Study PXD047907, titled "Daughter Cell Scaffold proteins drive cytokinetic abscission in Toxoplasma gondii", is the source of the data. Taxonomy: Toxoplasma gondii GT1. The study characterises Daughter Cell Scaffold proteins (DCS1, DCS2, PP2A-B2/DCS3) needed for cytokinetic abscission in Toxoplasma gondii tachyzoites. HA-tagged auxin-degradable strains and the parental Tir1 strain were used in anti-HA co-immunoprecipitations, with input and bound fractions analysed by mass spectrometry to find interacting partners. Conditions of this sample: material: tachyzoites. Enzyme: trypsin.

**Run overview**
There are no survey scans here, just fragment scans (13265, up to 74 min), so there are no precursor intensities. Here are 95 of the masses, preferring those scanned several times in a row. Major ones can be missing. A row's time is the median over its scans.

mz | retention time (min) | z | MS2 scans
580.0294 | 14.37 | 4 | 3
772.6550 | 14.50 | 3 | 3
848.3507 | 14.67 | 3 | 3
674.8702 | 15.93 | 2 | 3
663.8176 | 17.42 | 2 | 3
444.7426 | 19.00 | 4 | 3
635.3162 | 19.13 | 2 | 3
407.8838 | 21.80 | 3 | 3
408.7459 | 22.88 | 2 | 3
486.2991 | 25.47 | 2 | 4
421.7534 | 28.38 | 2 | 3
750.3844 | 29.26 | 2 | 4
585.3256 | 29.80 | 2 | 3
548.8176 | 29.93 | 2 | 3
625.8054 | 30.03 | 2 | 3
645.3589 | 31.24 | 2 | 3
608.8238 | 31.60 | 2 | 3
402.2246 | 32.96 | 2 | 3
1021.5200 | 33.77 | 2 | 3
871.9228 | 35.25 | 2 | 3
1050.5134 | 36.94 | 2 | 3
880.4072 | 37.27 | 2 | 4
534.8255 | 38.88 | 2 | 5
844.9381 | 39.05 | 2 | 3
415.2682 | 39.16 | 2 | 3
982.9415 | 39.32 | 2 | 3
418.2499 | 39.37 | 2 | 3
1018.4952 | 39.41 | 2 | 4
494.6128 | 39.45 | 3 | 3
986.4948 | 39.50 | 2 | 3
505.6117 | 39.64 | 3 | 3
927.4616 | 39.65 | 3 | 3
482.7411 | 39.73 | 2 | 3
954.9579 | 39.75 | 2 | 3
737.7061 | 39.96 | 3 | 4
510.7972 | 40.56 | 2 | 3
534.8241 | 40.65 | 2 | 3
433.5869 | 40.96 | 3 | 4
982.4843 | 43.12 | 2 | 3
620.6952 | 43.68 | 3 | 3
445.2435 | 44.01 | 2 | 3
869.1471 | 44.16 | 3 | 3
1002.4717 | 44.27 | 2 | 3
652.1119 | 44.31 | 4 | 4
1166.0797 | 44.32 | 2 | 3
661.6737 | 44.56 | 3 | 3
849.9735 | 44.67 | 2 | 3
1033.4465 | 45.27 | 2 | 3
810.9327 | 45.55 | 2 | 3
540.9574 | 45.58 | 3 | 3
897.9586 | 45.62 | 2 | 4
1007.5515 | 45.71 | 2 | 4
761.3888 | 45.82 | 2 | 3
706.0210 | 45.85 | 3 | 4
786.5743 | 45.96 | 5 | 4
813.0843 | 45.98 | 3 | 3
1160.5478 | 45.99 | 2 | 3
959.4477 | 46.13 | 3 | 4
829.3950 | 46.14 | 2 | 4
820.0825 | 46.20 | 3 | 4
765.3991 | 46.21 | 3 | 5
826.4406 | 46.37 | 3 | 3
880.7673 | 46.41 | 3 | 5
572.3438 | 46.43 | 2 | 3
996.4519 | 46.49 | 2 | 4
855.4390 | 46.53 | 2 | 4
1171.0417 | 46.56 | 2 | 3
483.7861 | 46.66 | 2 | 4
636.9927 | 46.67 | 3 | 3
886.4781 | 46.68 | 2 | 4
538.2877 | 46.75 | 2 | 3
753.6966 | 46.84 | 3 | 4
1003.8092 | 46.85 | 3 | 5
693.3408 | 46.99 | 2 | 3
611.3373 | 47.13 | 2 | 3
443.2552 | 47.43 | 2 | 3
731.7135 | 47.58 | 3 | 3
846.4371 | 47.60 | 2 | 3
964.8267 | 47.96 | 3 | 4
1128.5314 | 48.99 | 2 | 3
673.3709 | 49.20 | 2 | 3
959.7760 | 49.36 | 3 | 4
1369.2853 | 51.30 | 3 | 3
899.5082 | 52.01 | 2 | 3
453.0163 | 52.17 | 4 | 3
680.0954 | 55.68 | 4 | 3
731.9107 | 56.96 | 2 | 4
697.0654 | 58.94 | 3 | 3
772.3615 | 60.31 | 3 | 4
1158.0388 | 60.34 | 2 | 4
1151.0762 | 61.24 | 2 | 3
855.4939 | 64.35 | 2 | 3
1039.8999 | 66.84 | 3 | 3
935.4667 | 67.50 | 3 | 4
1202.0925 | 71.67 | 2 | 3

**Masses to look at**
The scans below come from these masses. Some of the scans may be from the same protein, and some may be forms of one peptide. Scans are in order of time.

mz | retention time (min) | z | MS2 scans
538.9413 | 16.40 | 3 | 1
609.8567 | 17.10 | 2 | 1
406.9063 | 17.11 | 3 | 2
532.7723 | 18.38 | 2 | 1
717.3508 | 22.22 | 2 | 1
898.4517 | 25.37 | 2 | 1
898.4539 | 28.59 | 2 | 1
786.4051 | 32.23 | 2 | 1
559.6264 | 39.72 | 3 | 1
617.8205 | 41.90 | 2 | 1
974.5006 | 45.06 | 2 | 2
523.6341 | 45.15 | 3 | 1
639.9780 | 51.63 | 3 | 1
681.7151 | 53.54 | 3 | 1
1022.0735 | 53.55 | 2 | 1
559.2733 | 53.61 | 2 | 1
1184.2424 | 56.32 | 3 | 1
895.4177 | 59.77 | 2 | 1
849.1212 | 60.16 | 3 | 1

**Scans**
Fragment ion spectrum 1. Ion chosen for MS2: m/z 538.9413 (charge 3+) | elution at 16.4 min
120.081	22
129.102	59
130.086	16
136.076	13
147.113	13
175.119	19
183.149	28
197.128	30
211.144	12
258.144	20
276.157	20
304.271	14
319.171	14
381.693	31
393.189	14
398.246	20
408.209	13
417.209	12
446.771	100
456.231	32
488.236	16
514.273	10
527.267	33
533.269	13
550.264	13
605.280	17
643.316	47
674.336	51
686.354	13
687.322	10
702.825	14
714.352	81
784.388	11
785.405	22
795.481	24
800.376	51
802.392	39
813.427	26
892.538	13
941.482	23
Annotated peaks:
175.119	y1 +R
319.171	y3 +GS
456.231	y4 +H
527.267	y5 +A
674.336	y6 +F
802.392	y7 +Q
514.273	b5
643.316	b6 +E
714.352	b7 +A
813.427	b8 +V
941.482	b9 +Q
784.388	y7-H2O
393.189	y7-NH3^2
686.354	a7
533.269	prec-NH3^3
120.081	imm. F
Assignment: RGQTAEAVQFAHGSR - 0.99
Protein: Eukaryotic translation initiation factor 2A (TGGT1_204160, S7W354)

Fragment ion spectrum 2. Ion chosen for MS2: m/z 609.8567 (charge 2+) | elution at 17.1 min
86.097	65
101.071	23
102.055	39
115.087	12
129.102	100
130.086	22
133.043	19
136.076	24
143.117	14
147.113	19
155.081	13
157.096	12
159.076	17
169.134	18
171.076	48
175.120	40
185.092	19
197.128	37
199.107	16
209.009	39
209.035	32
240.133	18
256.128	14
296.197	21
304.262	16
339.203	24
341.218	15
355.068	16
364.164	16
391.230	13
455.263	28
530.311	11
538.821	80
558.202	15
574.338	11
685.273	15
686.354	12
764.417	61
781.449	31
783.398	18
Annotated peaks:
175.120	y1 +R
781.449	y6
391.230	y6^2
538.821	y9^2 +PVV
574.338	y10^2 +A
240.133	b3 +AAP
339.203	b4 +V
764.417	y6-NH3
530.311	y9-NH3^2
115.087	a2
296.197	internal PVV
101.071	imm. Q
Assignment: AAPVVPQRPQR - 0.99
Protein: Dihydrolipoamide acetyltransferase component of pyruvate dehydrogenase complex (TGGT1_319920, S7UK76)

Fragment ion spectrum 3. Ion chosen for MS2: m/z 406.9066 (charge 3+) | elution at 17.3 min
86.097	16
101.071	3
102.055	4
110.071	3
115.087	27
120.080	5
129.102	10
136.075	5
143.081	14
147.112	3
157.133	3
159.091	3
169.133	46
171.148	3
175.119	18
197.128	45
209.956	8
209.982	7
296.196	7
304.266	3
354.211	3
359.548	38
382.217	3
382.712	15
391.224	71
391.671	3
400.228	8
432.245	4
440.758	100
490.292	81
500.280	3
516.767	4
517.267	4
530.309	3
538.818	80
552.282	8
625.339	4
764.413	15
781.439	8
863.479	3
The same neutral mass as scan 2, in a different charge state and at about the same time. Recurring here: scan 2's y1, y6, y6^2 and y9^2.
Annotated peaks:
175.119	y1 +R
400.228	y3 +PQ
781.439	y6 +PQR
391.224	y6^2
440.758	y7^2 +V
490.292	y8^2 +V
538.818	y9^2 +P
359.548	y9^3
143.081	b2 +AA
382.217	y3-H2O
764.413	y6-NH3
382.712	y6-NH3^2
863.479	y7-NH3
432.245	y7-NH3^2
530.309	y9-NH3^2
115.087	a2
169.133	internal PV-CO
197.128	internal PV
296.196	internal PVV
101.071	imm. Q
Assignment: AAPVVPQRPQR - 0.99
Protein: Dihydrolipoamide acetyltransferase component of pyruvate dehydrogenase complex (TGGT1_319920, S7UK76)

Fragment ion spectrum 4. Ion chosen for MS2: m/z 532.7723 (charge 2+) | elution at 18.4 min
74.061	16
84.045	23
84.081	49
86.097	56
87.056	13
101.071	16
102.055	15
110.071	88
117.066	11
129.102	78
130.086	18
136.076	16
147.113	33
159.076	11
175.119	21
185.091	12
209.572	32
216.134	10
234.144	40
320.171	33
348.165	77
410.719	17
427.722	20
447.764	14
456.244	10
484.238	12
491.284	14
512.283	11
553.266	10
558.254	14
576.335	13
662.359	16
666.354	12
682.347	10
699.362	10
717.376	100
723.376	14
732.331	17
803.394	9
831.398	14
Annotated peaks:
147.113	y1 +K
234.144	y2 +S
491.284	y5 +TGV
717.376	y7 +PE
427.722	y8^2 +H
348.165	b3 +[Gln->pyro-Glu]-QVH
732.331	b7
831.398	b8 +V
129.102	y1-H2O
130.086	y1-NH3
216.134	y2-H2O
699.362	y7-H2O
84.045	a1
320.171	a3
159.076	internal TG
484.238	internal PETGV
74.061	imm. T
84.081	imm. K-NH3
101.071	imm. Q
102.055	imm. E
110.071	imm. H
Assignment: [Gln->pyro-Glu]-QVHPETGVSK - 0.99
Protein: Histone H2B (TGGT1_209910, A0A125YMF4)

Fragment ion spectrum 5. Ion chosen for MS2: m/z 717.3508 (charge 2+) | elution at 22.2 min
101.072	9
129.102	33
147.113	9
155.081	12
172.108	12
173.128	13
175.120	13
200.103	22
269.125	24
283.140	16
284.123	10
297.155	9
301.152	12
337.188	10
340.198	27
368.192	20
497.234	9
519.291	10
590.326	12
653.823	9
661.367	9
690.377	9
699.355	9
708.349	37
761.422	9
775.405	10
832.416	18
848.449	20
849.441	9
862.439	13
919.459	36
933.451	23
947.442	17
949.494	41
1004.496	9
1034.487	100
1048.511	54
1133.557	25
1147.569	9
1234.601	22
Annotated peaks:
175.120	y1 +R
832.416	y8
947.442	y9 +D
1048.511	y10 +T
1147.569	y11 +V
1234.601	y12 +S
200.103	b3 +AGA
269.125	b4-H2O
368.192	b5-H2O
101.072	a2
172.108	a3
708.349	prec-H2O^2
Assignment: AGASVTDSEGTSVPR - 0.90
Protein: Protein phosphatase 2C domain-containing protein (TGGT1_278510, A0A125YZE7)

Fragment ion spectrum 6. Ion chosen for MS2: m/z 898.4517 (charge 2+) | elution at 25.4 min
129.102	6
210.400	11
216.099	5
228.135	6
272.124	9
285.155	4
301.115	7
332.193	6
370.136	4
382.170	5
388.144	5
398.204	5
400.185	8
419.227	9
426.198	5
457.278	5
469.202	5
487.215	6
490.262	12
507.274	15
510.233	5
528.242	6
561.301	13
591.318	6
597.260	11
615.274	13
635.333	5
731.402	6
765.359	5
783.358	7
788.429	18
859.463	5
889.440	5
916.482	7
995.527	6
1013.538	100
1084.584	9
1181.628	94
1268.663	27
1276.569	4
Annotated peaks:
332.193	y4
419.227	y5 +S
490.262	y6 +A
561.301	y7 +A
731.402	y9 +GL
788.429	y10 +G
859.463	y11 +A
916.482	y12 +G
1013.538	y13 +P
507.274	y13^2
1084.584	y14 +A
1181.628	y15 +P
591.318	y15^2
1268.663	y16 +S
228.135	b3 +GAV
285.155	b4 +G
400.185	b5 +D
528.242	b6 +Q
615.274	b7 +S
783.358	b9 +PA
129.102	y1-H2O
995.527	y13-H2O
382.170	b5-H2O
510.233	b6-H2O
597.260	b7-H2O
765.359	b9-H2O
889.440	prec-H2O^2
216.099	internal QS
272.124	internal VGD
301.115	internal GDQ
388.144	internal GDQS
Assignment: GAVGDQSPAPGAGGLAASGGAK - 0.99
Protein: Eukaryotic translation initiation factor 2A (TGGT1_204160, S7W354)

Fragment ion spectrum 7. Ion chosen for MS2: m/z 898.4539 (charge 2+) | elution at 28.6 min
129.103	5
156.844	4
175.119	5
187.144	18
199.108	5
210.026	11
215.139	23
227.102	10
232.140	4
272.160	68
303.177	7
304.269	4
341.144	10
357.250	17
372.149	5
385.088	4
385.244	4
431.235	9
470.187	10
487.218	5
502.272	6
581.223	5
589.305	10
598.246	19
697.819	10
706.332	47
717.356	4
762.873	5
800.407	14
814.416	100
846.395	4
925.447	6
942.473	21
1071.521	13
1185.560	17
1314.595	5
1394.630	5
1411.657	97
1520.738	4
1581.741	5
Annotated peaks:
175.119	y1 +R
232.140	y2 +G
303.177	y3 +A
431.235	y4 +Q
502.272	y5 +A
589.305	y6 +S
717.356	y7 +Q
814.416	y8 +P
942.473	y9 +Q
1071.521	y10 +E
1185.560	y11 +N
1314.595	y12 +E
1411.657	y13 +P
706.332	y13^2
762.873	y14^2 +L
215.139	b2 +TL
272.160	b3 +G
385.244	b4 +L
925.447	y9-NH3
1394.630	y13-NH3
697.819	y13-NH3^2
187.144	a2
357.250	a4
199.108	internal PE-CO
227.102	internal PE
341.144	internal PEN
372.149	internal NEQ
470.187	internal PENE
598.246	internal PENEQ
Assignment: TLGLPENEQPQSAQAGR - 0.99
Protein: Eukaryotic translation initiation factor 2A (TGGT1_204160, S7W354)

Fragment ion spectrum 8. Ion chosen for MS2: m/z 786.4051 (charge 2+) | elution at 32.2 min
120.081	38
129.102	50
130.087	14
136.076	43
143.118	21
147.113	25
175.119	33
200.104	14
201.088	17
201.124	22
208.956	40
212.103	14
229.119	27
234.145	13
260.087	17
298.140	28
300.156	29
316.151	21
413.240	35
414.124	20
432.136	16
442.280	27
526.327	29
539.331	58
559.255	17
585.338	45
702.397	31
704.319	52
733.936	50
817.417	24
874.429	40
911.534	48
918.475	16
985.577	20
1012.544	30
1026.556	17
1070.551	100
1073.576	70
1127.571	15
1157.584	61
Annotated peaks:
175.119	y1 +R
704.319	y6
874.429	y8 +GL
1070.551	y10 +PV
1157.584	y11 +S
229.119	b2 +VE
316.151	b3 +S
298.140	b3-H2O
201.124	a2
Assignment: VESVSPVGLPSESER - 0.99
Protein: Tubby C-terminal domain-containing protein (TGGT1_202190, S7UUG2)

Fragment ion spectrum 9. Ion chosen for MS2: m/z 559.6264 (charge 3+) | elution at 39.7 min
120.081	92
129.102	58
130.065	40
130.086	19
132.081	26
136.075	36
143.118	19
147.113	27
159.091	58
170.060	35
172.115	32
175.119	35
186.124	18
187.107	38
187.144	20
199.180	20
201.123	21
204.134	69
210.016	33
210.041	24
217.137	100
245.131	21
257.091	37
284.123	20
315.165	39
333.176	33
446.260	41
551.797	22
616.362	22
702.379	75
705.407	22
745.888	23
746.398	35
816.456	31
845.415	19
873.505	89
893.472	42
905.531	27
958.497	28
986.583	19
Annotated peaks:
147.113	y1 +K
204.134	y2 +G
333.176	y3 +E
446.260	y4 +I
702.379	y12^2
745.888	y13^2 +S
129.102	y1-H2O
130.086	y1-NH3
186.124	y2-H2O
187.107	y2-NH3
315.165	y3-H2O
120.081	imm. F
159.091	imm. W
Assignment: WSPTRDEFVLIEGK - 0.90
Protein: Eukaryotic translation initiation factor 2A (TGGT1_204160, S7W354)

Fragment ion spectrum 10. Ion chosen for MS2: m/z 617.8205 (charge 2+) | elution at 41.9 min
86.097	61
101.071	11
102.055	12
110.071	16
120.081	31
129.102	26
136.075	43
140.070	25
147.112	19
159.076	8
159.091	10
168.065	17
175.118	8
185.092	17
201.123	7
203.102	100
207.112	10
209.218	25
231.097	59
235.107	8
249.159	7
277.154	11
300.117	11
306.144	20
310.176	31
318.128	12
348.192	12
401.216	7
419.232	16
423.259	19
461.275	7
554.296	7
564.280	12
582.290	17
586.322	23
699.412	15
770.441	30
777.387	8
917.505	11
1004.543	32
Annotated peaks:
147.112	y1 +K
310.176	y2 +Y
423.259	y3 +I
586.322	y4 +Y
699.412	y5 +L
770.441	y6 +A
917.505	y7 +F
1004.543	y8 +S
231.097	b2 +TE
318.128	b3 +S
129.102	y1-H2O
300.117	b3-H2O
203.102	a2
207.112	internal SF-CO
235.107	internal SF
249.159	internal LY-CO
277.154	internal LY
306.144	internal SFA
348.192	internal ALY
461.275	internal ALYI
86.097	imm. L/I
102.055	imm. E
120.081	imm. F
136.075	imm. Y
Assignment: TESFALYIYK - 0.99
Protein: Histone H2B (TGGT1_209910, A0A125YMF4)

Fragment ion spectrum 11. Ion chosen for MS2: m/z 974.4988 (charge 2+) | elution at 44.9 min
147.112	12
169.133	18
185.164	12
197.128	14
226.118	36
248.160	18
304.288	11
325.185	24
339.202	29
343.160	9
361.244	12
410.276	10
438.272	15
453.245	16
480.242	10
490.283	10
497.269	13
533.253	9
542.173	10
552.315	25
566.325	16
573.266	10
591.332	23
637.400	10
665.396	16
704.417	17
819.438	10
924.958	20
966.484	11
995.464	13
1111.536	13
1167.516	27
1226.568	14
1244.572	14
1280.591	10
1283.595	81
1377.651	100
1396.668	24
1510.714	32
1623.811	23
Annotated peaks:
147.112	y1 +K
248.160	y2 +T
361.244	y3 +L
490.283	y4 +E
591.332	y5 +T
704.417	y6 +I
819.438	y7 +D
1111.536	y9 +EY
1226.568	y10 +D
1283.595	y11 +G
1396.668	y12 +I
1510.714	y13 +N
1623.811	y14 +L
924.958	y16^2 +PQ
197.128	b2 +VP
325.185	b3 +Q
438.272	b4 +L
552.315	b5 +N
665.396	b6 +I
966.484	b9 +GDE
1244.572	b11 +YD
169.133	a2
410.276	a4
637.400	a6
226.118	internal PQ
339.202	internal PQL
453.245	internal PQLN
566.325	internal PQLNI
Assignment: VPQLNIGDEYDITELTK - 0.99
Protein: Dihydrolipoamide acetyltransferase component of pyruvate dehydrogenase complex (TGGT1_319920, S7UK76)
Likely co-fragmented peptide: VLDNMPIGDSLFDEEGAK (2+, m/z 975.46): y5 533.253, b5 573.266, y9 995.464, y11 1167.516, y12 1280.591, y13 1377.651

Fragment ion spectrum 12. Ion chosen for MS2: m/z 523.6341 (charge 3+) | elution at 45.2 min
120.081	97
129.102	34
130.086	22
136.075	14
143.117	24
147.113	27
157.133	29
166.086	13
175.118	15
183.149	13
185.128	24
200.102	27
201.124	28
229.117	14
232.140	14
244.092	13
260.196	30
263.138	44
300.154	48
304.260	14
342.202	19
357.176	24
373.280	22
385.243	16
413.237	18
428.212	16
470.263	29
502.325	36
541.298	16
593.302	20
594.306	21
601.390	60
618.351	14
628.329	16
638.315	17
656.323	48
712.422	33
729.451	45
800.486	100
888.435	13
Annotated peaks:
147.113	y1 +K
260.196	y2 +L
373.280	y3 +L
502.325	y4 +E
601.390	y5 +V
729.451	y6 +Q
800.486	y7 +A
185.128	b2 +LA
300.154	b3 +D
413.237	b4 +I
470.263	b5 +G
656.323	b7 +EG
129.102	y1-H2O
130.086	y1-NH3
712.422	y6-NH3
638.315	b7-H2O
157.133	a2
385.243	a4
628.329	a7
200.102	internal AQ
201.124	internal DI-CO
229.117	internal DI
244.092	internal GEG
342.202	internal VEL
357.176	internal QVE
428.212	internal AQVE
Assignment: LADIGEGIAQVELLK - 0.99
Protein: Dihydrolipoamide acetyltransferase component of pyruvate dehydrogenase complex (TGGT1_319920, S7UK76)

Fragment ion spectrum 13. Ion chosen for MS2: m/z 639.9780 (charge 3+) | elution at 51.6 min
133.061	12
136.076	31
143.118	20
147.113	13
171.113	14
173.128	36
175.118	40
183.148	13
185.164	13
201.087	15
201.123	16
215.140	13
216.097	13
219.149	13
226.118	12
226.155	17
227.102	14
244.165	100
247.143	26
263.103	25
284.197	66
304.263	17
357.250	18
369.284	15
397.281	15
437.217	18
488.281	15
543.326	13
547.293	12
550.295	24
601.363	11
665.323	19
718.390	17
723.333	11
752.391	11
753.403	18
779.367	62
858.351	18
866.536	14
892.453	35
Annotated peaks:
175.118	y1 +R
437.217	y3 +FD
550.295	y4 +I
665.323	y5 +D
779.367	y6 +N
892.453	y7 +I
547.293	b5
Assignment: KSMSIMNSFINDIFDR - 0.90
Protein: Histone H2B (TGGT1_209910, A0A125YMF4)

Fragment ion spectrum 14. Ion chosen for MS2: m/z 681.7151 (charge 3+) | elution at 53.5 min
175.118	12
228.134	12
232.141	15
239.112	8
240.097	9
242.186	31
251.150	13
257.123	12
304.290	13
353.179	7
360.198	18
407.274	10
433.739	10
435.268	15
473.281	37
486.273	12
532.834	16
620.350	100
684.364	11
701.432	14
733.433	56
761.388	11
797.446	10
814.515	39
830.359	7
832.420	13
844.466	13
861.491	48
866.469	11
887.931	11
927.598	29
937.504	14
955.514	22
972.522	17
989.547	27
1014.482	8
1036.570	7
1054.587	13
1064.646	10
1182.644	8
Annotated peaks:
175.118	y1 +R
232.141	y2 +G
360.198	y3 +Q
473.281	y4 +L
620.350	y5 +F
733.433	y6 +L
861.491	y7 +Q
989.547	y8 +Q
684.364	b7
797.446	b8 +L
955.514	b10 +SA
1054.587	b11 +V
1182.644	b12 +Q
844.466	y7-NH3
972.522	y8-NH3
866.469	b9-H2O
937.504	b10-H2O
1036.570	b11-H2O
228.134	internal VQ
257.123	internal QQ
Assignment: LGLGSQQLSAVQQLFLQGR - 0.99
Protein: Eukaryotic translation initiation factor 2A (TGGT1_204160, S7W354)

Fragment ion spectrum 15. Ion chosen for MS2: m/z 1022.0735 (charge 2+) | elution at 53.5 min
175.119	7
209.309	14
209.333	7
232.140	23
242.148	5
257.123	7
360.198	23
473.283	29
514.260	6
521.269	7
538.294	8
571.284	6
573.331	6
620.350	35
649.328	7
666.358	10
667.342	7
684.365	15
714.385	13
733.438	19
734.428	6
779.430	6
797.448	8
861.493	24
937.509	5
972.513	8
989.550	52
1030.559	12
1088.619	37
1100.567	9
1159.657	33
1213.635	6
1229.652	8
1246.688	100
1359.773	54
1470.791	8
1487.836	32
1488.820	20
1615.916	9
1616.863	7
The same neutral mass as scan 14, in a different charge state and at about the same time. The peaks in common include that scan's y1, y2, y3, y4, y5, y6, y7 and y8.
Annotated peaks:
175.119	y1 +R
232.140	y2 +G
360.198	y3 +Q
473.283	y4 +L
620.350	y5 +F
733.438	y6 +L
861.493	y7 +Q
989.550	y8 +Q
1088.619	y9 +V
1159.657	y10 +A
1246.688	y11 +S
1359.773	y12 +L
1487.836	y13 +Q
684.365	b7
797.448	b8 +L
1229.652	y11-NH3
1470.791	y13-NH3
538.294	b6-H2O
666.358	b7-H2O
667.342	b7-NH3
937.509	b10-H2O
242.148	internal QL
257.123	internal QQ
Assignment: LGLGSQQLSAVQQLFLQGR - 0.99
Protein: Eukaryotic translation initiation factor 2A (TGGT1_204160, S7W354)

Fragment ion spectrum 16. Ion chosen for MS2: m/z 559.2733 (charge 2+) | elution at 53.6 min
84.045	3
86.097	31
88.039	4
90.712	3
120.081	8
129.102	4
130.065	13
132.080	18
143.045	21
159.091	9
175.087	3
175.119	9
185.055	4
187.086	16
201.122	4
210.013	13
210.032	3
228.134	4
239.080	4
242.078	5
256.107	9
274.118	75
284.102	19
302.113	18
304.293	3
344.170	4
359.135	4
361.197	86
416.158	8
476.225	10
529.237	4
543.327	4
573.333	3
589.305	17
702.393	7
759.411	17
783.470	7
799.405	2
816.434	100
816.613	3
Annotated peaks:
175.119	y1 +R
361.197	y2 +W
476.225	y3 +D
589.305	y4 +L
702.393	y5 +L
759.411	y6 +G
816.434	y7 +G
302.113	b2 +DW
359.135	b3 +G
416.158	b4 +G
529.237	b5 +L
344.170	y2-NH3
799.405	y7-NH3
284.102	b2-H2O
88.039	a1
274.118	a2
228.134	internal GGL
86.097	imm. L/I
159.091	imm. W
Assignment: DWGGLLDWR - 0.99
Protein: Eukaryotic translation initiation factor 2A (TGGT1_204160, S7W354)

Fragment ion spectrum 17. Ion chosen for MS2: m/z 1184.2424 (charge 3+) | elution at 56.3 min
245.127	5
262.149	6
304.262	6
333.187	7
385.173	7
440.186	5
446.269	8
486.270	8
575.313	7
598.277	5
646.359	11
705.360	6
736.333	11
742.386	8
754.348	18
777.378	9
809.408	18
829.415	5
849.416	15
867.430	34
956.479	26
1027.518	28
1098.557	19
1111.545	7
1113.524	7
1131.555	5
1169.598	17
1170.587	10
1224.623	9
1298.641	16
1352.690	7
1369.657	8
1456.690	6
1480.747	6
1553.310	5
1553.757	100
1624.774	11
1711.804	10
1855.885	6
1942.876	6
Annotated peaks:
262.149	y2 +SR
333.187	y3 +A
446.269	y4 +L
575.313	y5 +E
646.359	y6 +A
809.408	y7 +Y
956.479	y8 +F
1027.518	y9 +A
1098.557	y10 +A
1169.598	y11 +A
1298.641	y12 +E
1369.657	y13 +A
1456.690	y14 +S
1553.757	y15 +P
777.378	y15^2
1624.774	y16 +A
1711.804	y17 +S
1855.885	y19 +GS
1942.876	y20 +S
754.348	b11
867.430	b12 +L
1111.545	b14 +PF
1224.623	b15 +L
1352.690	b16 +Q
1480.747	b18 +GA
245.127	y2-NH3
440.186	b7-H2O
736.333	b11-H2O
849.416	b12-H2O
486.270	internal PFLQ
Assignment: SGGAAGGPAGALPFLQGAQSGSSAPSAEAAAFYAELASR - 0.99
Protein: Eukaryotic translation initiation factor 2A (TGGT1_204160, S7W354)

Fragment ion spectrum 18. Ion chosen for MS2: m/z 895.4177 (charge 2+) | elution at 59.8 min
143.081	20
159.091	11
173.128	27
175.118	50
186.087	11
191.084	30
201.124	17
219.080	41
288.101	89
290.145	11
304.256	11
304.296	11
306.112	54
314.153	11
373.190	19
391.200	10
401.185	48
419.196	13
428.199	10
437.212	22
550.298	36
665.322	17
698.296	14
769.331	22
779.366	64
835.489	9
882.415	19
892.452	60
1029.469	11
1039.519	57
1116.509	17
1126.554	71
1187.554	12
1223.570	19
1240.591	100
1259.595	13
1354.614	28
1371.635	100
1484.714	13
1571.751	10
Against scan 13, the neutral mass is about 128.09 Da lighter. Shared peaks include that scan's y1, y3, y4, y5, y6 and y7. Moved by the same mass: that scan's b5 to 419.196 (b4 here).
Annotated peaks:
175.118	y1 +R
290.145	y2 +D
437.212	y3 +F
550.298	y4 +I
665.322	y5 +D
779.366	y6 +N
892.452	y7 +I
1039.519	y8 +F
1126.554	y9 +S
1240.591	y10 +N
1371.635	y11 +M
1484.714	y12 +I
1571.751	y13 +S
219.080	b2 +SM
306.112	b3 +S
419.196	b4 +I
1223.570	y10-NH3
1354.614	y11-NH3
288.101	b3-H2O
401.185	b4-H2O
191.084	a2
391.200	a4
173.128	internal SI-CO
201.124	internal SI
Assignment: SMSIMNSFINDIFDR - 0.99
Protein: Histone H2B (TGGT1_209910, A0A125YMF4)

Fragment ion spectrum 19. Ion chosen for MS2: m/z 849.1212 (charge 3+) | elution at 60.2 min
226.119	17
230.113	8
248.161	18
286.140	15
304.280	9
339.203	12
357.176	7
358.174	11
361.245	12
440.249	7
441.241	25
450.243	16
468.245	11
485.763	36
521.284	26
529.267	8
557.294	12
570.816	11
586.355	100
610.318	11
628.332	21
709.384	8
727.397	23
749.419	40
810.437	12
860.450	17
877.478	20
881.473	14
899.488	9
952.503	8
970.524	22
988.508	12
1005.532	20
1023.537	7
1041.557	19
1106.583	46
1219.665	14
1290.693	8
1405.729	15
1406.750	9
Annotated peaks:
248.161	y2 +TK
361.245	y3 +L
586.355	y5 +PQ
749.419	y6 +Y
877.478	y7 +Q
1005.532	y8 +Q
1106.583	y9 +T
1219.665	y10 +L
1290.693	y11 +A
1405.729	y12 +D
286.140	b3 +SPT
557.294	b6 +SLA
628.332	b7 +A
727.397	b8 +V
899.488	b10 +TA
970.524	b11 +A
1041.557	b12 +A
860.450	y7-NH3
988.508	y8-NH3
468.245	b5-H2O
610.318	b7-H2O
709.384	b8-H2O
810.437	b9-H2O
881.473	b10-H2O
952.503	b11-H2O
1023.537	b12-H2O
226.119	internal PQ
230.113	internal TQ
339.203	internal PQL
357.176	internal AAVD
358.174	internal TQQ
440.249	internal PQLT
Assignment: SPTSLAAVTAAAVDALTQQYPQLTK - 0.99
Protein: Eukaryotic translation initiation factor 2A (TGGT1_204160, S7W354)

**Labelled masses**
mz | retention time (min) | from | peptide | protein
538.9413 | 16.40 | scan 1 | RGQTAEAVQFAHGSR | Eukaryotic translation initiation factor 2A (S7W354)
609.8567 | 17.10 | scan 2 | AAPVVPQRPQR | Dihydrolipoamide acetyltransferase component of pyruvate dehydrogenase complex (S7UK76)
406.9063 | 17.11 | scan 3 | AAPVVPQRPQR | Dihydrolipoamide acetyltransferase component of pyruvate dehydrogenase complex (S7UK76)
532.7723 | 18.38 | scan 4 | [Gln->pyro-Glu]-QVHPETGVSK | Histone H2B (A0A125YMF4)
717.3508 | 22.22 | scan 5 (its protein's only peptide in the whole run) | AGASVTDSEGTSVPR | Protein phosphatase 2C domain-containing protein (A0A125YZE7) (rests on one peptide)
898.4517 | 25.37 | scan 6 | GAVGDQSPAPGAGGLAASGGAK | Eukaryotic translation initiation factor 2A (S7W354)
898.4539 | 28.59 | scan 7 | TLGLPENEQPQSAQAGR | Eukaryotic translation initiation factor 2A (S7W354)
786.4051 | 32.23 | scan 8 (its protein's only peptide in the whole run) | VESVSPVGLPSESER | Tubby C-terminal domain-containing protein (S7UUG2) (rests on one peptide)
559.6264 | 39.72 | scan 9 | WSPTRDEFVLIEGK | Eukaryotic translation initiation factor 2A (S7W354)
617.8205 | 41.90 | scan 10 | TESFALYIYK | Histone H2B (A0A125YMF4)
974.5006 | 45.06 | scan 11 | VPQLNIGDEYDITELTK | Dihydrolipoamide acetyltransferase component of pyruvate dehydrogenase complex (S7UK76)
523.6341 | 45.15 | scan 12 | LADIGEGIAQVELLK | Dihydrolipoamide acetyltransferase component of pyruvate dehydrogenase complex (S7UK76)
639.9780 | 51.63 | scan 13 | KSMSIMNSFINDIFDR | Histone H2B (A0A125YMF4)
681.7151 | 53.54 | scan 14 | LGLGSQQLSAVQQLFLQGR | Eukaryotic translation initiation factor 2A (S7W354)
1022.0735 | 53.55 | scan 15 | LGLGSQQLSAVQQLFLQGR | Eukaryotic translation initiation factor 2A (S7W354)
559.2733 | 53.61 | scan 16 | DWGGLLDWR | Eukaryotic translation initiation factor 2A (S7W354)
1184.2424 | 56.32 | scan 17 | SGGAAGGPAGALPFLQGAQSGSSAPSAEAAAFYAELASR | Eukaryotic translation initiation factor 2A (S7W354)
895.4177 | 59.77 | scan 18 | SMSIMNSFINDIFDR | Histone H2B (A0A125YMF4)
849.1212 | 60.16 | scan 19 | SPTSLAAVTAAAVDALTQQYPQLTK | Eukaryotic translation initiation factor 2A (S7W354)

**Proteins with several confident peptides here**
- Scans 1, 6, 7, 9, 14, 15, 16, 17 and 19: 8 peptides of Eukaryotic translation initiation factor 2A (TGGT1_204160, S7W354). These scans cover residues 538-551, 764-772, 816-837, 919-935, 957-975, 1144-1182, 1277-1291 and 1456-1480 of its 1797 residues.
- Scans 2, 3, 11 and 12: 3 peptides of Dihydrolipoamide acetyltransferase component of pyruvate dehydrogenase complex (TGGT1_319920, S7UK76). These scans cover residues 76-90, 417-427 and 451-467 of its 669 residues.
- Scans 4, 10, 13 and 18: 4 peptides of Histone H2B (TGGT1_209910, A0A125YMF4). These scans cover residues 31-40 and 44-69 of its 123 residues.